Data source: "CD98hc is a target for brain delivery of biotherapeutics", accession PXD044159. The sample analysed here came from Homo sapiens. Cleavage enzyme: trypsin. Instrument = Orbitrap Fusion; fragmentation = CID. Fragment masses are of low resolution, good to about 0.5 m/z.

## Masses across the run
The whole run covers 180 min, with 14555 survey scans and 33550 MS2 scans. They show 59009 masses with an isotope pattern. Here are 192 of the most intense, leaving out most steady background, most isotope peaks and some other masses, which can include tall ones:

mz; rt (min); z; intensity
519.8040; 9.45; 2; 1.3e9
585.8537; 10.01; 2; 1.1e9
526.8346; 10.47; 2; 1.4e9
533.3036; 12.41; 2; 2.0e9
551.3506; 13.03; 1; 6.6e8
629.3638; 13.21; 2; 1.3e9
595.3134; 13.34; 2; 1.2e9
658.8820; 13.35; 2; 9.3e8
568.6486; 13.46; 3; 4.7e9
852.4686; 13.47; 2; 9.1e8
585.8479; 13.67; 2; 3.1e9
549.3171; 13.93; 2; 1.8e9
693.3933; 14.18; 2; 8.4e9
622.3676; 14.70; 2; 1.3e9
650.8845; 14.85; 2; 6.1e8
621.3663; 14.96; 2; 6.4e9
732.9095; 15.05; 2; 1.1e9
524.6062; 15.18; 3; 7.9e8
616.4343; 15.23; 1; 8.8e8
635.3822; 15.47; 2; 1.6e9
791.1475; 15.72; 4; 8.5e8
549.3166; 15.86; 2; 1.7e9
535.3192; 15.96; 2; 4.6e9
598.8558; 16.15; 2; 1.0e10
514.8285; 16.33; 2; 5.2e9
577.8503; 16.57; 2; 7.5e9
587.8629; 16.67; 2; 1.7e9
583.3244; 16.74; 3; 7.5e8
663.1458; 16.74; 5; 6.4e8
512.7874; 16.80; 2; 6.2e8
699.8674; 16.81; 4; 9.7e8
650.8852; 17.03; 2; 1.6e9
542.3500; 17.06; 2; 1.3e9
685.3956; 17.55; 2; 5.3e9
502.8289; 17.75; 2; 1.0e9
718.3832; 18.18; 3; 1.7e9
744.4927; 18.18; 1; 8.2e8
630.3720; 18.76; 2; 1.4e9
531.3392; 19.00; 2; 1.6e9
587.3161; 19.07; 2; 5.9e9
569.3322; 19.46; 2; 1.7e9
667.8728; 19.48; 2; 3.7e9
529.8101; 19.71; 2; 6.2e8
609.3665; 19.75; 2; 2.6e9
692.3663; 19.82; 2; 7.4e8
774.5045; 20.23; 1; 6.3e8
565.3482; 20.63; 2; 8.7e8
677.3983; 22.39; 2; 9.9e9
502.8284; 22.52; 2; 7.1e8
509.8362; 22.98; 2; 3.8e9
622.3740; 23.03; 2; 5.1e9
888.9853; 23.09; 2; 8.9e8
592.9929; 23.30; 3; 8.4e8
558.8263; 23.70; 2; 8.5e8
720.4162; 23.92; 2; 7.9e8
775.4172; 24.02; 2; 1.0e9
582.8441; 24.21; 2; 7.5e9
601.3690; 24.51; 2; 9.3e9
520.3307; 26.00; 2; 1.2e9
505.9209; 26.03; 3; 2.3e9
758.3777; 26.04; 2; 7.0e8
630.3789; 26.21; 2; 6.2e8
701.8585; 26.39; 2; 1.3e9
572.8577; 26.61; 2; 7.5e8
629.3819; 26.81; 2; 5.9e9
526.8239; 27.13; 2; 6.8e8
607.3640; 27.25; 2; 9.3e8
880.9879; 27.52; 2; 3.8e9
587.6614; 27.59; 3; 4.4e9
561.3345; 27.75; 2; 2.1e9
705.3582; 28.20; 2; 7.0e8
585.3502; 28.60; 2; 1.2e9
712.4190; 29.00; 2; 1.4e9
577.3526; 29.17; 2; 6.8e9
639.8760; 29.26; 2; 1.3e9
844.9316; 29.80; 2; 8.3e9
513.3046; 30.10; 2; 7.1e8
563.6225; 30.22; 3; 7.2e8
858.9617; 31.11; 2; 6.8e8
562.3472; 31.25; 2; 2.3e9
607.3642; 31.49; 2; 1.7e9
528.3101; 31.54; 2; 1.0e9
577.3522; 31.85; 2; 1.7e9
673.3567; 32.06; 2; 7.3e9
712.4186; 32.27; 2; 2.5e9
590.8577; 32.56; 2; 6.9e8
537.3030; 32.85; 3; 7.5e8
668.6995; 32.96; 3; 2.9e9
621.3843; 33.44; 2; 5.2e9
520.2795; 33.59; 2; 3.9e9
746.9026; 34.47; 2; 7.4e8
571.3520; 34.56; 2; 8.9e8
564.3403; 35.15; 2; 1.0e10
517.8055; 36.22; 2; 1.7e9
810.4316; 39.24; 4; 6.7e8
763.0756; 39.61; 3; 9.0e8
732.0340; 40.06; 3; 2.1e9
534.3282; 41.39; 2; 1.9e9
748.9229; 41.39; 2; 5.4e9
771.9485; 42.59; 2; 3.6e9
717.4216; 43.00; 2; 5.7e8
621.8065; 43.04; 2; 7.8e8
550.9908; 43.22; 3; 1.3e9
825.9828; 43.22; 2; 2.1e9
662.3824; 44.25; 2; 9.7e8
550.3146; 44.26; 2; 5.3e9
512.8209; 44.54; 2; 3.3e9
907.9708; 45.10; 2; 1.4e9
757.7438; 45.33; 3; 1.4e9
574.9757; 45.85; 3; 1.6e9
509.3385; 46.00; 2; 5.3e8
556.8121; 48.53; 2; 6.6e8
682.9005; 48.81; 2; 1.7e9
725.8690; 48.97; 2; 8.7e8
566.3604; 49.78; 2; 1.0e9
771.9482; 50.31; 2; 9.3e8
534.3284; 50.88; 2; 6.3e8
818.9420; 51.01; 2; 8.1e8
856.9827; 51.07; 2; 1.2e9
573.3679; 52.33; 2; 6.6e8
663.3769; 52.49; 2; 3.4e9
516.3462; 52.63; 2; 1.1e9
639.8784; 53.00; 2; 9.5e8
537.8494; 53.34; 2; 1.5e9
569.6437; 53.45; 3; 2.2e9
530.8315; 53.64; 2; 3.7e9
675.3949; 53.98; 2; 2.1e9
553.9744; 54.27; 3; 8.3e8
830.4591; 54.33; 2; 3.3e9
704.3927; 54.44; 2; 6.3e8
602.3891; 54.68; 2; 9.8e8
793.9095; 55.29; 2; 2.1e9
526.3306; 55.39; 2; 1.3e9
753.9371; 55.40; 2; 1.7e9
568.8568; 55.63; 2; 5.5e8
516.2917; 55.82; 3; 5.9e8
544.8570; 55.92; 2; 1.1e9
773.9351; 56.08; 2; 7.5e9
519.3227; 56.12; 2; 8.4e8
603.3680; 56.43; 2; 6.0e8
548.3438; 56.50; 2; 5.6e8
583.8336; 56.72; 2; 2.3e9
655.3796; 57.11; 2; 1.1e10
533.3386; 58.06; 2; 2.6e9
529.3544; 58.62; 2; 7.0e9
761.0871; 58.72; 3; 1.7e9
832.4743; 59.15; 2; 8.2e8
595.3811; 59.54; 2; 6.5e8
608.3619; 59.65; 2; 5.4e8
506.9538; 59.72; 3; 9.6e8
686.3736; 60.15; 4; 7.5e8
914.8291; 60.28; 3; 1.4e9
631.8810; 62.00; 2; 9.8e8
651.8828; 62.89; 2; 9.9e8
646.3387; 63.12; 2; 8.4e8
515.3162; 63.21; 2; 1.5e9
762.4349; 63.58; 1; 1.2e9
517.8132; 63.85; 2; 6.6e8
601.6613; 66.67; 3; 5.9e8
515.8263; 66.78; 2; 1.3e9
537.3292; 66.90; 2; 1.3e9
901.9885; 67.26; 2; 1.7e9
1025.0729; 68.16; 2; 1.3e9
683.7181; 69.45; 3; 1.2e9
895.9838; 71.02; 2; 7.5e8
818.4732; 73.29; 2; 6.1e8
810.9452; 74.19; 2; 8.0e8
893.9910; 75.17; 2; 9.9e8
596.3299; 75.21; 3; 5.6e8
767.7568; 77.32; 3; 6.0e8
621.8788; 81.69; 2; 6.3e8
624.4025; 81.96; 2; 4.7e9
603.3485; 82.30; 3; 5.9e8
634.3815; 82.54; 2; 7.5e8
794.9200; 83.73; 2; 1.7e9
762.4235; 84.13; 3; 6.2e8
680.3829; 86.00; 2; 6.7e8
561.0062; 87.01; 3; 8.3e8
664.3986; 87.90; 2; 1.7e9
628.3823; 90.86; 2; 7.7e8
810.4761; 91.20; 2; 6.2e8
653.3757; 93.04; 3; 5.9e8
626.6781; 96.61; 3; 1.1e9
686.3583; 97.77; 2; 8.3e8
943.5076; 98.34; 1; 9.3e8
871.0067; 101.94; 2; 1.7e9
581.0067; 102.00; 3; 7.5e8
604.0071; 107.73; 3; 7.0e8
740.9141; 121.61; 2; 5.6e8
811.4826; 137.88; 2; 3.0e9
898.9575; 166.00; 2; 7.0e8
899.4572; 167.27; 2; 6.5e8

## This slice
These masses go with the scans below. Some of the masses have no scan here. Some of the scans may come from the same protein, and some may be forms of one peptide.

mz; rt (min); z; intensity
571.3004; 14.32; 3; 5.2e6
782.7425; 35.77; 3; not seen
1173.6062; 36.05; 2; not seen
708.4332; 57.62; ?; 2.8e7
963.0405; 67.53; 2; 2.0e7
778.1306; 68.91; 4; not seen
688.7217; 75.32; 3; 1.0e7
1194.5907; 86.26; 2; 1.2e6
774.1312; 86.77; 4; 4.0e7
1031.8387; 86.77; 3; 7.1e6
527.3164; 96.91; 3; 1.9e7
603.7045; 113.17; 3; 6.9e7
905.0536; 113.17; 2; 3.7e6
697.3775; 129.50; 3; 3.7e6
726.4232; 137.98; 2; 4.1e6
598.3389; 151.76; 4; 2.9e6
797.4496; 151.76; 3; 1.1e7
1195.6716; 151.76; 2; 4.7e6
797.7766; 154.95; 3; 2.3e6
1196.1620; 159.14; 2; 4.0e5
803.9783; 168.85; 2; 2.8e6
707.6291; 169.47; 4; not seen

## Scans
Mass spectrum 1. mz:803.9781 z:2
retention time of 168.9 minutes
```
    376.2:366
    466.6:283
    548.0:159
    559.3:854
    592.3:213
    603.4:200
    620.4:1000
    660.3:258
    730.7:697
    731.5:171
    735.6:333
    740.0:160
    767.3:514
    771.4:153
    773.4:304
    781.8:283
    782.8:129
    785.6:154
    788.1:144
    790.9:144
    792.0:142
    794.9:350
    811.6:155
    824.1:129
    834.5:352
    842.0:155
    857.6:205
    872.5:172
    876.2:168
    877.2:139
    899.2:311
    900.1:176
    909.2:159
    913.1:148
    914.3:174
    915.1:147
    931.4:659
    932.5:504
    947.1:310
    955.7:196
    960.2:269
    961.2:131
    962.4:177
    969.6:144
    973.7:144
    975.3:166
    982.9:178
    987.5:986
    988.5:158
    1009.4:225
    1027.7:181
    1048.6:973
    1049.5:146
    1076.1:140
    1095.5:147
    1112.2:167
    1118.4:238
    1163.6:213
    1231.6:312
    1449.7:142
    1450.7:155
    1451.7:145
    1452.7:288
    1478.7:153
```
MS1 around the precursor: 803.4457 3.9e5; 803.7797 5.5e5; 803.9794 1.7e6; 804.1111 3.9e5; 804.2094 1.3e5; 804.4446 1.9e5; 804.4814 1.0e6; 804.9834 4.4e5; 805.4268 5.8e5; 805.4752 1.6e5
Annotated peaks: y1 at 376.2, y3 at 620.4, y5 at 834.5, y7 at 1048.6, y8 at 1163.6, b3 at 559.3, b4 at 660.3, b5 at 773.4, b6 at 872.5, b7 at 987.5, b8 at 1118.4, b9 at 1231.6, y3-NH3 at 603.4, b7-H2O at 969.6, precursor-H2O²⁺ at 794.9, b7 isotope at 988.5, y7 isotope at 1049.5
Candidates:
#1 [+229.1629]-TIDTIVDMIK[+229.1629] (99%)

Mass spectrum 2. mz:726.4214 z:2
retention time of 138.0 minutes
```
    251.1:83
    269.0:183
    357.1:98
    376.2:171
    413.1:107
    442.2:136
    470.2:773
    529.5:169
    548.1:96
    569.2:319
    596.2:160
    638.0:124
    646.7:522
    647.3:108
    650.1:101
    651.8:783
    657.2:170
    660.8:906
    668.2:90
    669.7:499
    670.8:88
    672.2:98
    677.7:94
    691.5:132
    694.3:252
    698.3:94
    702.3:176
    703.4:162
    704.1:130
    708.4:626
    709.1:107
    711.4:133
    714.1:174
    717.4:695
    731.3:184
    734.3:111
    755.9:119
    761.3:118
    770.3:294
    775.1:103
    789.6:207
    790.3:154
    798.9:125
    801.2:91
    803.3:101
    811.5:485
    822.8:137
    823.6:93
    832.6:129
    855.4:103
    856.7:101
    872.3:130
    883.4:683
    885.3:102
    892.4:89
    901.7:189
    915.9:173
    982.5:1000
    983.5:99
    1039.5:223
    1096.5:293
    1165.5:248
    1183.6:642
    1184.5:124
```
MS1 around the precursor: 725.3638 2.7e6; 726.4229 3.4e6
Annotated peaks: y2 at 269.0, y4 at 413.1, y5 at 470.2, y6 at 569.2, y11 at 1165.5, b4 at 657.2, b5 at 770.3, b6 at 883.4, b7 at 982.5, b8 at 1039.5, b9 at 1096.5, b10 at 1183.6, b11²⁺ at 660.8, y2-H2O at 251.1, a6 at 855.4, precursor-H2O²⁺ at 717.4, b7 isotope at 983.5, b10 isotope at 1184.5
Candidates:
#1 [+229.1629]-GLEQLLVGGSHL (99%)

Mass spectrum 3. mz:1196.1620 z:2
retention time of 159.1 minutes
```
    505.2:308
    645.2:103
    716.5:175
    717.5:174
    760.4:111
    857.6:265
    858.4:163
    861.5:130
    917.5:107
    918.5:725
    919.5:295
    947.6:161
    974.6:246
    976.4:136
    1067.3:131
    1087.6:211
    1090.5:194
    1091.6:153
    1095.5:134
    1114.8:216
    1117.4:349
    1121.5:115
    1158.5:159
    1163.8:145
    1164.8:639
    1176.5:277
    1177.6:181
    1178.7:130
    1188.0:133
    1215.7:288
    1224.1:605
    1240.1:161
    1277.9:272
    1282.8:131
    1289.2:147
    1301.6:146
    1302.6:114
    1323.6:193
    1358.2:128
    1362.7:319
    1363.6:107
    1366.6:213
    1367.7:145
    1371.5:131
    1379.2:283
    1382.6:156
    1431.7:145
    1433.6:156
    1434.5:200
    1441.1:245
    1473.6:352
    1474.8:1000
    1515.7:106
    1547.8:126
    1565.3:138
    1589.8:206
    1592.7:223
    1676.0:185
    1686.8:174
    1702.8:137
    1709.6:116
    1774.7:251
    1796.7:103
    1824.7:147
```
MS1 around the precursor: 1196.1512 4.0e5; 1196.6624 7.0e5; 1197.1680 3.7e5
Annotated peaks: y2 at 505.2, y5 at 760.4, y6 at 857.6, y10 at 1215.7, y13 at 1473.6, y15 at 1676.0, b4 at 716.5, b6 at 918.5, b9 at 1176.5, b11 at 1362.7, b12 at 1433.6, b15 at 1702.8, b9-H2O at 1158.5, a7 at 947.6, y6 isotope at 858.4, b6 isotope at 919.5, b9 isotope at 1177.6, b11 isotope at 1363.6
Candidates:
#1 [+229.1629]-LLLFSDGNSQ[+0.9840]GATPAAIEK[+229.1629] (45%)
#2 [+229.1629]-LLLFSDGN[+0.9840]SQGATPAAIEK[+229.1629] (30%)

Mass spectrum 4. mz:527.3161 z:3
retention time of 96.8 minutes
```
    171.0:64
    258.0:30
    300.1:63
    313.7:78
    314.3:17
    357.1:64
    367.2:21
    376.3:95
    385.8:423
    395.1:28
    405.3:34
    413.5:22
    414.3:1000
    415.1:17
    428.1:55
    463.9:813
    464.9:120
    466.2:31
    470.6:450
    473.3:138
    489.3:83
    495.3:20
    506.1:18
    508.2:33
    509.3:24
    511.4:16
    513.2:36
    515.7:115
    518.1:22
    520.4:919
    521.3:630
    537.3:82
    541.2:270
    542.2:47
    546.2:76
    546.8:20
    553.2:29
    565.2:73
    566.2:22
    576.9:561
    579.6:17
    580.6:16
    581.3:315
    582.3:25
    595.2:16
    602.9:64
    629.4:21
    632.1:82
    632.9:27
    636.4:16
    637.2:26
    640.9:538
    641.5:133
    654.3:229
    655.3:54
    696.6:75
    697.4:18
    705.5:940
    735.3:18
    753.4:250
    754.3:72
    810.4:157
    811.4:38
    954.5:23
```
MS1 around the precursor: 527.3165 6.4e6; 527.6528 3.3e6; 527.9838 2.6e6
Annotated peaks: y1 at 376.3, y2 at 489.3, y3²⁺ at 313.7, y4²⁺ at 357.1, y5²⁺ at 385.8, y6²⁺ at 414.3, y7²⁺ at 463.9, y8²⁺ at 520.4, y9²⁺ at 576.9, y10²⁺ at 640.9, y11²⁺ at 705.5, y11³⁺ at 470.6, b2 at 171.0, b3 at 300.1, b4 at 428.1, b5 at 541.2, b6 at 654.3, b8 at 810.4, b10 at 954.5, b11²⁺ at 546.2, b12²⁺ at 602.9, b11-H2O²⁺ at 537.3, a5 at 513.2, b5 isotope at 542.2, b6 isotope at 655.3, b8 isotope at 811.4
Candidates:
#1 GLEQLLVGGSHLK[+229.1629] (99%)

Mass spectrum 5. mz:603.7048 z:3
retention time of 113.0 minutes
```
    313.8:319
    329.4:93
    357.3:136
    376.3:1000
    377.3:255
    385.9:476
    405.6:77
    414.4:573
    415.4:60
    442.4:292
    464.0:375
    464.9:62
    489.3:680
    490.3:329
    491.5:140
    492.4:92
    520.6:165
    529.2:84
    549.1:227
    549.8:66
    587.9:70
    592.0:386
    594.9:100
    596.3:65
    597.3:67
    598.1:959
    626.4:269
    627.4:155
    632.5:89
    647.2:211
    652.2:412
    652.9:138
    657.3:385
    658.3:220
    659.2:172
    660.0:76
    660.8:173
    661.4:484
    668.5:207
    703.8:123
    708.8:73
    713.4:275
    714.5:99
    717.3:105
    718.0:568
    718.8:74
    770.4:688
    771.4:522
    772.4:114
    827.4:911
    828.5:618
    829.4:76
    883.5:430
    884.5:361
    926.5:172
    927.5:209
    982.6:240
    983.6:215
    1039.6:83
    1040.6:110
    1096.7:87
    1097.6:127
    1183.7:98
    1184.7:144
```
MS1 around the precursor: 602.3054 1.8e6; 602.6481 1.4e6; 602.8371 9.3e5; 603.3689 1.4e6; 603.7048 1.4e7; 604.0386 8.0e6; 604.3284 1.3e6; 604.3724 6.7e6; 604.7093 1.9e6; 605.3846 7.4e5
Compared with scan 4, this peptide measures about 229.17 Da heavier. Recurring here: that scan's y1, y2, y3²⁺, y4²⁺, y6²⁺ and y7²⁺. Shifted by that mass, divided by the ion's charge: scan 4's b3 to 529.2, b4 to 657.3, b6 to 883.5, b10 to 1183.7, b11²⁺ to 660.8.
Annotated peaks: y1 at 376.3, y2 at 489.3, y3 at 626.4, y3²⁺ at 313.8, y4 at 713.4, y4²⁺ at 357.3, y6 at 827.4, y6²⁺ at 414.4, y7 at 926.5, y7²⁺ at 464.0, b3 at 529.2, b4 at 657.3, b6 at 883.5, b6²⁺ at 442.4, b7 at 982.6, b9 at 1096.7, b9²⁺ at 549.1, b10 at 1183.7, b11²⁺ at 660.8, b12²⁺ at 717.3, y5²⁺ or b5²⁺ at 385.9, y8²⁺ or b8²⁺ at 520.6, y5 or b5 at 770.4, y8 or b8 at 1039.6, y1 isotope at 377.3, y4 isotope at 714.5, y6 isotope at 828.5
Candidates:
#1 [+229.1629]-GLEQLLVGGSHLK[+229.1629] (99%)

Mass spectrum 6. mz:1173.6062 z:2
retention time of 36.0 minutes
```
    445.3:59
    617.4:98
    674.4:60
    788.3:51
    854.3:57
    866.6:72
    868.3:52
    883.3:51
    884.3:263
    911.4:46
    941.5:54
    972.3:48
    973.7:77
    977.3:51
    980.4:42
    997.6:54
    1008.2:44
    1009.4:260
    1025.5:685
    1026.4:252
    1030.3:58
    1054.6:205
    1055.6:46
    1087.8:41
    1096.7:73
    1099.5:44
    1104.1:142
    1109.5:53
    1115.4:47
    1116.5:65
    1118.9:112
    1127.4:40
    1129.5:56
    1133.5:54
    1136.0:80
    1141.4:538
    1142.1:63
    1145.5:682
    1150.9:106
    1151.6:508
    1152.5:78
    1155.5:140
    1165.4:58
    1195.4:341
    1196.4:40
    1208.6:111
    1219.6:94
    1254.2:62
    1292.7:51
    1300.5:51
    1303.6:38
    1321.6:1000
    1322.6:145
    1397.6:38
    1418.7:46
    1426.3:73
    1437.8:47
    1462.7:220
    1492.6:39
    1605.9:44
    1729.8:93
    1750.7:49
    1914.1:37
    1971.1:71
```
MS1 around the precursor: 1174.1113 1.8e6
Annotated peaks: y4 at 617.4, y5 at 674.4, y7 at 884.3, y8 at 941.5, y9 at 1054.6, y10 at 1151.6, y11 at 1208.6, y12 at 1321.6, y14 at 1492.6, y17 at 1750.7, y20²⁺ at 1009.4, b7 at 854.3, b8 at 911.4, b9 at 1025.5, b11 at 1195.4, b12 at 1292.7, b14 at 1462.7, b17 at 1729.8, y7-H2O at 866.6, y10-H2O at 1133.5, y12-H2O at 1303.6, y13-NH3 at 1418.7, a9 at 997.6, b9 isotope at 1026.4, y9 isotope at 1055.6, y10 isotope at 1152.5, b11 isotope at 1196.4, y12 isotope at 1322.6
Candidates:
#1 [+229.1629]-VGPP[+15.9949]GSNGNP[+15.9949]GPP[+15.9949]GPP[+15.9949]GPSGK[+229.1629] (60%)
#2 [+229.1629]-VGPP[+15.9949]GSNGNP[+15.9949]GPP[+15.9949]GP[+15.9949]PGPSGK[+229.1629] (5%)

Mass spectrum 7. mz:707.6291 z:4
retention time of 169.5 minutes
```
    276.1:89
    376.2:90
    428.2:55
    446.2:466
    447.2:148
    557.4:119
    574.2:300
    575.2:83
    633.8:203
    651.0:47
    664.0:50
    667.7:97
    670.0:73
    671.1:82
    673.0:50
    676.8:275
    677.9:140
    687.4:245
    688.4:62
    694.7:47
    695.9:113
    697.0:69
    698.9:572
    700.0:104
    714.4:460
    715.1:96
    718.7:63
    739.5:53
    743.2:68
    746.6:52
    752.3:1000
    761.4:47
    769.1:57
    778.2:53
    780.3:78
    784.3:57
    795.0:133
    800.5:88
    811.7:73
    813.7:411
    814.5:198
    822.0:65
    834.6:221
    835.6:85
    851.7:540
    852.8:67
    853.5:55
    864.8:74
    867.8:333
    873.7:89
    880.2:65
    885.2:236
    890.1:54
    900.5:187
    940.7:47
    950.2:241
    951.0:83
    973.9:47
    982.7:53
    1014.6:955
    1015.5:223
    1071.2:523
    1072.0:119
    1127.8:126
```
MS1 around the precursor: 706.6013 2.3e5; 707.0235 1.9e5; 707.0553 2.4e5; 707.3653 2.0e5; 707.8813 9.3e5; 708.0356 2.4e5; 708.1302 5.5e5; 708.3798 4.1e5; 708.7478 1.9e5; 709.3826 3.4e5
Annotated peaks: y2 at 276.1, y4 at 446.2, y5 at 574.2, y6 at 687.4, y7 at 800.5, b14²⁺ at 900.5, b15²⁺ at 950.2, b16²⁺ at 1014.6, b17²⁺ at 1071.2, y4-H2O at 428.2, y4 isotope at 447.2, y5 isotope at 575.2, y6 isotope at 688.4
Candidates:
#1 [+229.1629]-NLVWNAGALHYSDEVEIIQGLTR (99%)

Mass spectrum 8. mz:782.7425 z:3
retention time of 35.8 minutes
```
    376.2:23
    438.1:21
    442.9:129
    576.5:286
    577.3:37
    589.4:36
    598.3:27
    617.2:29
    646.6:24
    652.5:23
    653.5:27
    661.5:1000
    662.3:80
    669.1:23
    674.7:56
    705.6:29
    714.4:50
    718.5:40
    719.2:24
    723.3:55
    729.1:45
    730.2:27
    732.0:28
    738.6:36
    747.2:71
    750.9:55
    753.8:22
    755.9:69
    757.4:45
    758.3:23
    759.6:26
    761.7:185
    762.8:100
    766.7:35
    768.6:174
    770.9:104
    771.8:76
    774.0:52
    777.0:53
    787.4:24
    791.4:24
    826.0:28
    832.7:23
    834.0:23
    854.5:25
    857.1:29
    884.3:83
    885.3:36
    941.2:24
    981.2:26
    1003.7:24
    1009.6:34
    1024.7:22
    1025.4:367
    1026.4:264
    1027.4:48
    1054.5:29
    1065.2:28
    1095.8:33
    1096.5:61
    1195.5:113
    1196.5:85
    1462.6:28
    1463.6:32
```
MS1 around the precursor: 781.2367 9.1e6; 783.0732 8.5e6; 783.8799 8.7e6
Annotated peaks: y1 at 376.2, y4 at 617.2, y6 at 787.4, y7 at 884.3, y7²⁺ at 442.9, y9 at 1054.5, y10²⁺ at 576.5, y12²⁺ at 661.5, y13²⁺ at 718.5, y20²⁺ at 1009.6, b7 at 854.5, b9 at 1025.4, b11 at 1195.5, b11²⁺ at 598.3, b14 at 1462.6, y7 isotope at 885.3, b9 isotope at 1026.4, b11 isotope at 1196.5
Candidates:
#1 [+229.1629]-VGPP[+15.9949]GSNGNP[+15.9949]GPP[+15.9949]GPP[+15.9949]GPSGK[+229.1629] (65%)

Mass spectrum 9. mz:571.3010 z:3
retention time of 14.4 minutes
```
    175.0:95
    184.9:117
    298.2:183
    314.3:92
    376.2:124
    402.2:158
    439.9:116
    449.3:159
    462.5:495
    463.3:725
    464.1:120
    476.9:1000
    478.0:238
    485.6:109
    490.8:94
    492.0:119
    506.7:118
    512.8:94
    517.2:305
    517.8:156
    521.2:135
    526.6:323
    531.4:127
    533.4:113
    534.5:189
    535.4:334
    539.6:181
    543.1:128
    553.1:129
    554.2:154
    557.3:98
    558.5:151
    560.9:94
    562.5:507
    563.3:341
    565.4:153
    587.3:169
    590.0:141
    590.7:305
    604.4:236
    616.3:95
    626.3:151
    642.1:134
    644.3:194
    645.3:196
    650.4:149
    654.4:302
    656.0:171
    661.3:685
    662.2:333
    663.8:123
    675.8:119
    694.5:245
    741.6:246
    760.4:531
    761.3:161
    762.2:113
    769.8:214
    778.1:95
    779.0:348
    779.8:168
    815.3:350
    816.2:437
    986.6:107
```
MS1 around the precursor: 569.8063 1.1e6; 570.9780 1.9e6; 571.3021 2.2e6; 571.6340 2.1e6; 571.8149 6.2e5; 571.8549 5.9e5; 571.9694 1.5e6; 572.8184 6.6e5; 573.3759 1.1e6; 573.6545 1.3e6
Annotated peaks: y1 at 175.0, y3 at 402.2, y4 at 533.4, y5 at 661.3, y6 at 760.4, y7²⁺ at 449.3, b4 at 587.3, b5 at 644.3, b8 at 815.3, b9²⁺ at 476.9, b10²⁺ at 526.6, b11²⁺ at 590.7, b12²⁺ at 656.0, b14²⁺ at 769.8, b5-H2O at 626.3, precursor-H2O³⁺ at 565.4, y5 isotope at 662.2, y6 isotope at 761.3
Candidates:
#1 [+229.1629]-ANATGGGGHVQMVQR (99%)

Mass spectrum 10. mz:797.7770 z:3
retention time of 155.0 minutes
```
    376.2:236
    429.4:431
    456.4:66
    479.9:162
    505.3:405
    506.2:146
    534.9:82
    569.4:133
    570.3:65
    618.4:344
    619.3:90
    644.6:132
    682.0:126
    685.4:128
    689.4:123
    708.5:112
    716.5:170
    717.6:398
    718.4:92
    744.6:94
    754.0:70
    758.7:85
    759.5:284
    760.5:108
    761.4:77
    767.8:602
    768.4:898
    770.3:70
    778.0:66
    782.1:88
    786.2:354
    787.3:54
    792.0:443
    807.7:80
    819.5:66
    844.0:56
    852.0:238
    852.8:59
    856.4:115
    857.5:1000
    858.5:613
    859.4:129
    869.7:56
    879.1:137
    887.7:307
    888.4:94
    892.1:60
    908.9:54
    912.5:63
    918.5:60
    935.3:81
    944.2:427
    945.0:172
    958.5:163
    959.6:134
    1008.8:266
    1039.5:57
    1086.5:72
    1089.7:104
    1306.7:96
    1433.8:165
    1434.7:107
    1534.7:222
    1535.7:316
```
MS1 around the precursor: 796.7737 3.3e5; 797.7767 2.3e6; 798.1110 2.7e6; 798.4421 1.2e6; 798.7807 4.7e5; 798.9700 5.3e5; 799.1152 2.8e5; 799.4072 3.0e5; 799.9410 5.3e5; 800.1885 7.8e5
Annotated peaks: y1 at 376.2, y2 at 505.3, y3 at 618.4, y4 at 689.4, y6 at 857.5, y6²⁺ at 429.4, y7 at 958.5, y7²⁺ at 479.9, y9 at 1086.5, b2 at 456.4, b3 at 569.4, b4 at 716.5, b6 at 918.5, b8 at 1089.7, b11²⁺ at 682.0, b12 at 1433.8, b12²⁺ at 717.6, b13 at 1534.7, b13²⁺ at 768.4, b15²⁺ at 852.0, b16²⁺ at 887.7, b17²⁺ at 944.2, b18²⁺ at 1008.8, y9-H2O²⁺ at 534.9, b10-H2O²⁺ at 644.6, b12-H2O²⁺ at 708.5, precursor-H2O³⁺ at 792.0, y2 isotope at 506.2, b3 isotope at 570.3, y3 isotope at 619.3, y6 isotope at 858.5, b12 isotope at 1434.7
Candidates:
#1 [+229.1629]-LLLFSDGNSQ[+0.9840]GATPAAIEK[+229.1629] (70%)
#2 [+229.1629]-LLLFSDGN[+0.9840]SQGATPAAIEK[+229.1629] (25%)

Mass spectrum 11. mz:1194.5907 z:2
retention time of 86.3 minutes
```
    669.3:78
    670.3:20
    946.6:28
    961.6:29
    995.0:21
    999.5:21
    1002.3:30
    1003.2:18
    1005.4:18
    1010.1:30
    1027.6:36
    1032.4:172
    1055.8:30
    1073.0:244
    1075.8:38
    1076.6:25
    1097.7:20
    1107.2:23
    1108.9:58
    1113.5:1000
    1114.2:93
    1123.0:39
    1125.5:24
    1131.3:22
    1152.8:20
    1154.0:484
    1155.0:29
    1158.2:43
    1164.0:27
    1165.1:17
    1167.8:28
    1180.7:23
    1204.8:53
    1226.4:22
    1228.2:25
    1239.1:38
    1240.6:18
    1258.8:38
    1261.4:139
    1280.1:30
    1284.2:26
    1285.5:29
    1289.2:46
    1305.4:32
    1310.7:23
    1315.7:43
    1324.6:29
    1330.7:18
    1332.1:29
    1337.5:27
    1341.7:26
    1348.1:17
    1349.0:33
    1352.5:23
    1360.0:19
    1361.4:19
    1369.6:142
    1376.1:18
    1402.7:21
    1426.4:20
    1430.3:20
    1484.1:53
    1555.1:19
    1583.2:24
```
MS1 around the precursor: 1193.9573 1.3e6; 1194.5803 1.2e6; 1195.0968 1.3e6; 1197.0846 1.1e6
Annotated peaks: no assignments
Candidates: no confident match

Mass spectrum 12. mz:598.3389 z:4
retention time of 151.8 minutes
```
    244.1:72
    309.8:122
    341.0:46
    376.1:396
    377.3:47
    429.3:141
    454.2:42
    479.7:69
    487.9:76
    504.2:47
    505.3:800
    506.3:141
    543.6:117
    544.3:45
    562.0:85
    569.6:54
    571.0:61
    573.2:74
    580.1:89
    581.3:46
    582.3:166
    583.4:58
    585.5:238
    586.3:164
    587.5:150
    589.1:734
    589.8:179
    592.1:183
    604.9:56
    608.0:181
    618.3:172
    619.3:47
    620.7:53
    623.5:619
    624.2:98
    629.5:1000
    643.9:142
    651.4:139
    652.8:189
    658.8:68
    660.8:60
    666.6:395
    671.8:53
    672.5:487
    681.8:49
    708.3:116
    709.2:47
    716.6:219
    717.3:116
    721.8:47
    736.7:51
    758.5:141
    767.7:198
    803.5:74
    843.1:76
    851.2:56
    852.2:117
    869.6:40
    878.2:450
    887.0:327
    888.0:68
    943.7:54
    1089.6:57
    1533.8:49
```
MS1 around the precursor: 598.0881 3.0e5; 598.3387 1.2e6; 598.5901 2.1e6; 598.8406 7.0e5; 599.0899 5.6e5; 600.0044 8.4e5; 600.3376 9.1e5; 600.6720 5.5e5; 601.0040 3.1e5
Annotated peaks: y1 at 376.1, y2 at 505.3, y3 at 618.3, y3²⁺ at 309.8, y6²⁺ at 429.3, y7²⁺ at 479.7, y9²⁺ at 543.6, y10²⁺ at 608.0, y11²⁺ at 651.4, b3 at 569.6, b4 at 716.6, b5 at 803.5, b8 at 1089.6, b9²⁺ at 589.1, b10²⁺ at 652.8, b12²⁺ at 717.3, b13 at 1533.8, b13²⁺ at 767.7, b16²⁺ at 887.0, b17²⁺ at 943.7, b10-H2O²⁺ at 643.9, b11-H2O²⁺ at 672.5, b13-H2O²⁺ at 758.5, b16-H2O²⁺ at 878.2, y1 isotope at 377.3, y2 isotope at 506.3, y3 isotope at 619.3
Candidates:
#1 [+229.1629]-LLLFSDGNSQGATPAAIEK[+229.1629] (99%)

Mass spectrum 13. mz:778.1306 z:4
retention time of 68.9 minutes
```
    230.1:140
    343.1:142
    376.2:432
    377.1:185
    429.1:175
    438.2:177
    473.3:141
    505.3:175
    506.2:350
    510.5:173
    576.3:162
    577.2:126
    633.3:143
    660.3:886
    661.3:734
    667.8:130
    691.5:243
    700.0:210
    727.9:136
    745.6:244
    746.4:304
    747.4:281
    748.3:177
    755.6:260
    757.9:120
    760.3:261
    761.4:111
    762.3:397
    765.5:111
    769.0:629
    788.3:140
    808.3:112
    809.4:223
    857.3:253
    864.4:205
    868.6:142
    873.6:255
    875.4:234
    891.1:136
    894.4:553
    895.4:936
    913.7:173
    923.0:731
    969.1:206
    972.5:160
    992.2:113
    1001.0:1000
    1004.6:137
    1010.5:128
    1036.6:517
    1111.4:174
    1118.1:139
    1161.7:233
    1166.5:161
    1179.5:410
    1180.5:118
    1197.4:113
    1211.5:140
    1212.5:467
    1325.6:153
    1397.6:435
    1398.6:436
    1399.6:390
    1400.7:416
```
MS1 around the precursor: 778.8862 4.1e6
Annotated peaks: y7 at 868.6, y12²⁺ at 727.9, y13²⁺ at 809.4, y14²⁺ at 873.6, y15²⁺ at 923.0, y16²⁺ at 972.5, y17²⁺ at 1001.0, y17³⁺ at 667.8, y18²⁺ at 1036.6, y18³⁺ at 691.5, y19²⁺ at 1118.1, y20²⁺ at 1161.7, b2 at 506.2, b4 at 660.3, b5 at 788.3, b6 at 875.4, b9 at 1166.5, b6-H2O at 857.3, a7 at 1010.5
Candidates:
#1 [+229.1629]-FEPGQSYAGVVQYSHSQM[+15.9949]QEHVSLR (99%)

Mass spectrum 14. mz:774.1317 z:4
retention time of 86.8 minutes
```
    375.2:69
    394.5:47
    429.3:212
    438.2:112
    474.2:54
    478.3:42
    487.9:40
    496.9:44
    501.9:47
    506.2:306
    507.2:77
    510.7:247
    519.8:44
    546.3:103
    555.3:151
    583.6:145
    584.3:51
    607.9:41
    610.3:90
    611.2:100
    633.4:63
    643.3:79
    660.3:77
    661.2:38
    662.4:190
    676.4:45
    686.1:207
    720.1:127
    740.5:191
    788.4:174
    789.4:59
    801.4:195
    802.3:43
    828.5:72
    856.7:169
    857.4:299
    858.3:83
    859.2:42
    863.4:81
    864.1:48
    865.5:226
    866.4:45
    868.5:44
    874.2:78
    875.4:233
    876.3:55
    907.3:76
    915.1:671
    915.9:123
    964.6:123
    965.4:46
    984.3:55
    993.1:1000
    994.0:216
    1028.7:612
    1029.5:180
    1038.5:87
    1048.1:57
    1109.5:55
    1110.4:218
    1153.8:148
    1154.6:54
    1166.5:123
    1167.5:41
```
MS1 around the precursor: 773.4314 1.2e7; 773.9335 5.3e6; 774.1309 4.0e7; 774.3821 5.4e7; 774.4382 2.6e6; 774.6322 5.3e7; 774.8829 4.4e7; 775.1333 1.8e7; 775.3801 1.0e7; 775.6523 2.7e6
Compared with scan 13, the neutral mass is about 16.00 Da lighter. Recurring here: that scan's b2, b4, b5, b6, b9 and y7. Moved by the same mass, divided by the ion's charge: that scan's y12²⁺ to 720.1, y13²⁺ to 801.4, y14²⁺ to 865.5, y15²⁺ to 915.1, y16²⁺ to 964.6.
Annotated peaks: y3 at 375.2, y4 at 474.2, y5 at 611.2, y6 at 740.5, y7 at 868.5, y10²⁺ at 607.9, y11²⁺ at 676.4, y12²⁺ at 720.1, y13²⁺ at 801.4, y14²⁺ at 865.5, y15²⁺ at 915.1, y15³⁺ at 610.3, y16²⁺ at 964.6, y17²⁺ at 993.1, y17³⁺ at 662.4, y18²⁺ at 1028.7, y18³⁺ at 686.1, y20²⁺ at 1153.8, b2 at 506.2, b4 at 660.3, b5 at 788.4, b6 at 875.4, b6²⁺ at 438.2, b7 at 1038.5, b9 at 1166.5, b13²⁺ at 828.5, b17²⁺ at 1048.1, b6-H2O at 857.4, a2 at 478.3, y19²⁺ or y9-NH3 at 1110.4, b2 isotope at 507.2, b4 isotope at 661.2, b5 isotope at 789.4, b6-H2O isotope at 858.3, b6 isotope at 876.3, b9 isotope at 1167.5
Candidates:
#1 [+229.1629]-FEPGQSYAGVVQYSHSQMQEHVSLR (99%)

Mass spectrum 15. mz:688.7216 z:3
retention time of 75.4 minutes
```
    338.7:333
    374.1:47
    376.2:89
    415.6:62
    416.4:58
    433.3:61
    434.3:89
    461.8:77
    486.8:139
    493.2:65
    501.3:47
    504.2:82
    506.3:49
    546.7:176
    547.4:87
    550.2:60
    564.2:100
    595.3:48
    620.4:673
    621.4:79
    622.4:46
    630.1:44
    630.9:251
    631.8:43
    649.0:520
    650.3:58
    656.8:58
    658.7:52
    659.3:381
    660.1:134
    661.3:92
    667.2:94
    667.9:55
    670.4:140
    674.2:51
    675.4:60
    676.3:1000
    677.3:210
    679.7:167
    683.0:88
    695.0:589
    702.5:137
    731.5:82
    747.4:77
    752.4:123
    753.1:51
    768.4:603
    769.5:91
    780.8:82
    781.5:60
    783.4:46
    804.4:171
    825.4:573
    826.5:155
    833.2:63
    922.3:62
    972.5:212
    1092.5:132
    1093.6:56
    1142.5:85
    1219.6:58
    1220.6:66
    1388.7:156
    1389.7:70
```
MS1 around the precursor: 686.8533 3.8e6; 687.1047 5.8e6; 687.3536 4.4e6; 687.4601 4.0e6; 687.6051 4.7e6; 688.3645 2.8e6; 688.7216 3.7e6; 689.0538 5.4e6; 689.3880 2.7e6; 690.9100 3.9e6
Annotated peaks: y1 at 376.2, y4 at 676.3, y4²⁺ at 338.7, y5 at 747.4, y5²⁺ at 374.1, y6 at 804.4, y8 at 972.5, y8²⁺ at 486.8, y10 at 1142.5, y11²⁺ at 620.4, y12²⁺ at 649.0, y16²⁺ at 833.2, b3 at 501.3, b6 at 768.4, b7 at 825.4, b10 at 1092.5, b10²⁺ at 546.7, b11²⁺ at 595.3, b12²⁺ at 630.9, b13²⁺ at 659.3, b14 at 1388.7, b14²⁺ at 695.0, b16²⁺ at 780.8, y9-H2O²⁺ at 506.3, b13-H2O²⁺ at 650.3, precursor-H2O³⁺ at 683.0, y4 isotope at 677.3, b6 isotope at 769.5, b7 isotope at 826.5, b10 isotope at 1093.6, b14 isotope at 1389.7
Candidates:
#1 [+229.1629]-GLTGPIGPP[+15.9949]GPAGANGEK[+229.1629] (70%)

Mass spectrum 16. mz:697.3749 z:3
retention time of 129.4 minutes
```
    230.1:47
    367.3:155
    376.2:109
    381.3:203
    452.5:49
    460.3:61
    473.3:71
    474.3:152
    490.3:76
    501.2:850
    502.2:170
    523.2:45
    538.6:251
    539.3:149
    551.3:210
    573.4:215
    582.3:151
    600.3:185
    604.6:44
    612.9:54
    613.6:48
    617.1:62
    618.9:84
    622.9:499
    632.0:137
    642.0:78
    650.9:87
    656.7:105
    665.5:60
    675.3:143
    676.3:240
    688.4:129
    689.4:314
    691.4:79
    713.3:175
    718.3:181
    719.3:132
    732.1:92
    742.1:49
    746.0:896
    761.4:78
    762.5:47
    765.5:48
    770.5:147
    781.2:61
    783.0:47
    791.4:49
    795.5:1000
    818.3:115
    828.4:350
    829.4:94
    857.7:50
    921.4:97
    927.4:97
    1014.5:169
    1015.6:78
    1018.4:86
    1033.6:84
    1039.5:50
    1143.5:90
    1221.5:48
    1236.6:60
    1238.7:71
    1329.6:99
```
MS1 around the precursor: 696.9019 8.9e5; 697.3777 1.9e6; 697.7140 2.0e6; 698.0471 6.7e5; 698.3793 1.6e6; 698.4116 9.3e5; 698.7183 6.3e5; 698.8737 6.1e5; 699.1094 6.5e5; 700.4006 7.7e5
Annotated peaks: y5 at 501.2, y6 at 600.3, y7 at 713.3, y8 at 828.4, y9 at 927.4, y10 at 1014.5, y11 at 1143.5, y12 at 1329.6, y12²⁺ at 665.5, y14²⁺ at 770.5, b3 at 551.3, b5²⁺ at 381.3, b6²⁺ at 474.3, b7²⁺ at 538.6, b9²⁺ at 632.0, b10²⁺ at 689.4, b11²⁺ at 746.0, b12²⁺ at 795.5, b8-H2O²⁺ at 573.4, b9-H2O²⁺ at 622.9, a3 at 523.2, b8²⁺ or y6-H2O at 582.3, precursor-H2O³⁺ at 691.4, y5 isotope at 502.2, y8 isotope at 829.4, y10 isotope at 1015.6
Candidates:
#1 [+229.1629]-ALHPLWESVDLVPGGDR (90%)

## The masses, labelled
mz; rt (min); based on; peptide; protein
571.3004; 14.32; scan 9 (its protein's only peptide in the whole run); [+229.1629]-ANATGGGGHVQMVQR; ALOX5 (rests on one peptide)
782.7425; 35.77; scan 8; [+229.1629]-VGPP[+15.9949]GSNGNP[+15.9949]GPP[+15.9949]GPP[+15.9949]GPSGK[+229.1629] (uncertain); COL2A1, if the peptide is right
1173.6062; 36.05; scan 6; [+229.1629]-VGPP[+15.9949]GSNGNP[+15.9949]GPP[+15.9949]GPP[+15.9949]GPSGK[+229.1629] (uncertain); COL2A1, if the peptide is right
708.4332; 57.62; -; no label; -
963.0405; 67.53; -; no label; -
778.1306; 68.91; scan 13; [+229.1629]-FEPGQSYAGVVQYSHSQM[+15.9949]QEHVSLR; COL6A1
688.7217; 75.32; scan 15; [+229.1629]-GLTGPIGPP[+15.9949]GPAGANGEK[+229.1629] (uncertain); COL2A1, if the peptide is right
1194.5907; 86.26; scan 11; no label; -
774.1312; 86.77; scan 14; [+229.1629]-FEPGQSYAGVVQYSHSQMQEHVSLR; COL6A1
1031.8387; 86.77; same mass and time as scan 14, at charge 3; [+229.1629]-FEPGQSYAGVVQYSHSQMQEHVSLR; COL6A1
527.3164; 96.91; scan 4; GLEQLLVGGSHLK[+229.1629]; COL6A1
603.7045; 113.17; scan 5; [+229.1629]-GLEQLLVGGSHLK[+229.1629]; COL6A1
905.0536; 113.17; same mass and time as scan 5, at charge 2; [+229.1629]-GLEQLLVGGSHLK[+229.1629]; COL6A1
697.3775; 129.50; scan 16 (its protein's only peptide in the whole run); [+229.1629]-ALHPLWESVDLVPGGDR; CA5B (rests on one peptide)
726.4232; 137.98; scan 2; [+229.1629]-GLEQLLVGGSHL; COL6A1
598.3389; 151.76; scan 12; [+229.1629]-LLLFSDGNSQGATPAAIEK[+229.1629]; COL6A1
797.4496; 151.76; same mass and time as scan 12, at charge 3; [+229.1629]-LLLFSDGNSQGATPAAIEK[+229.1629]; COL6A1
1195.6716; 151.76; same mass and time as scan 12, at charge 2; [+229.1629]-LLLFSDGNSQGATPAAIEK[+229.1629]; COL6A1
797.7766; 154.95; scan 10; [+229.1629]-LLLFSDGNSQ[+0.9840]GATPAAIEK[+229.1629] (site uncertain); COL6A1
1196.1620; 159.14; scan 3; [+229.1629]-LLLFSDGNSQ[+0.9840]GATPAAIEK[+229.1629] (only a guess); COL6A1, if the peptide is right
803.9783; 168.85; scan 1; [+229.1629]-TIDTIVDMIK[+229.1629]; COL6A1
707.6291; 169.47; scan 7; [+229.1629]-NLVWNAGALHYSDEVEIIQGLTR; COL6A1

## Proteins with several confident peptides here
- Scans 1, 2, 4, 5, 7, 10, 12, 13 and 14: 6 peptides of Collagen alpha-1(VI) chain (COL6A1, P12109). These scans cover residues 83-105, 136-148, 231-240, 653-677 and 939-957 of its 1028 residues. Scan 3 may belong here too.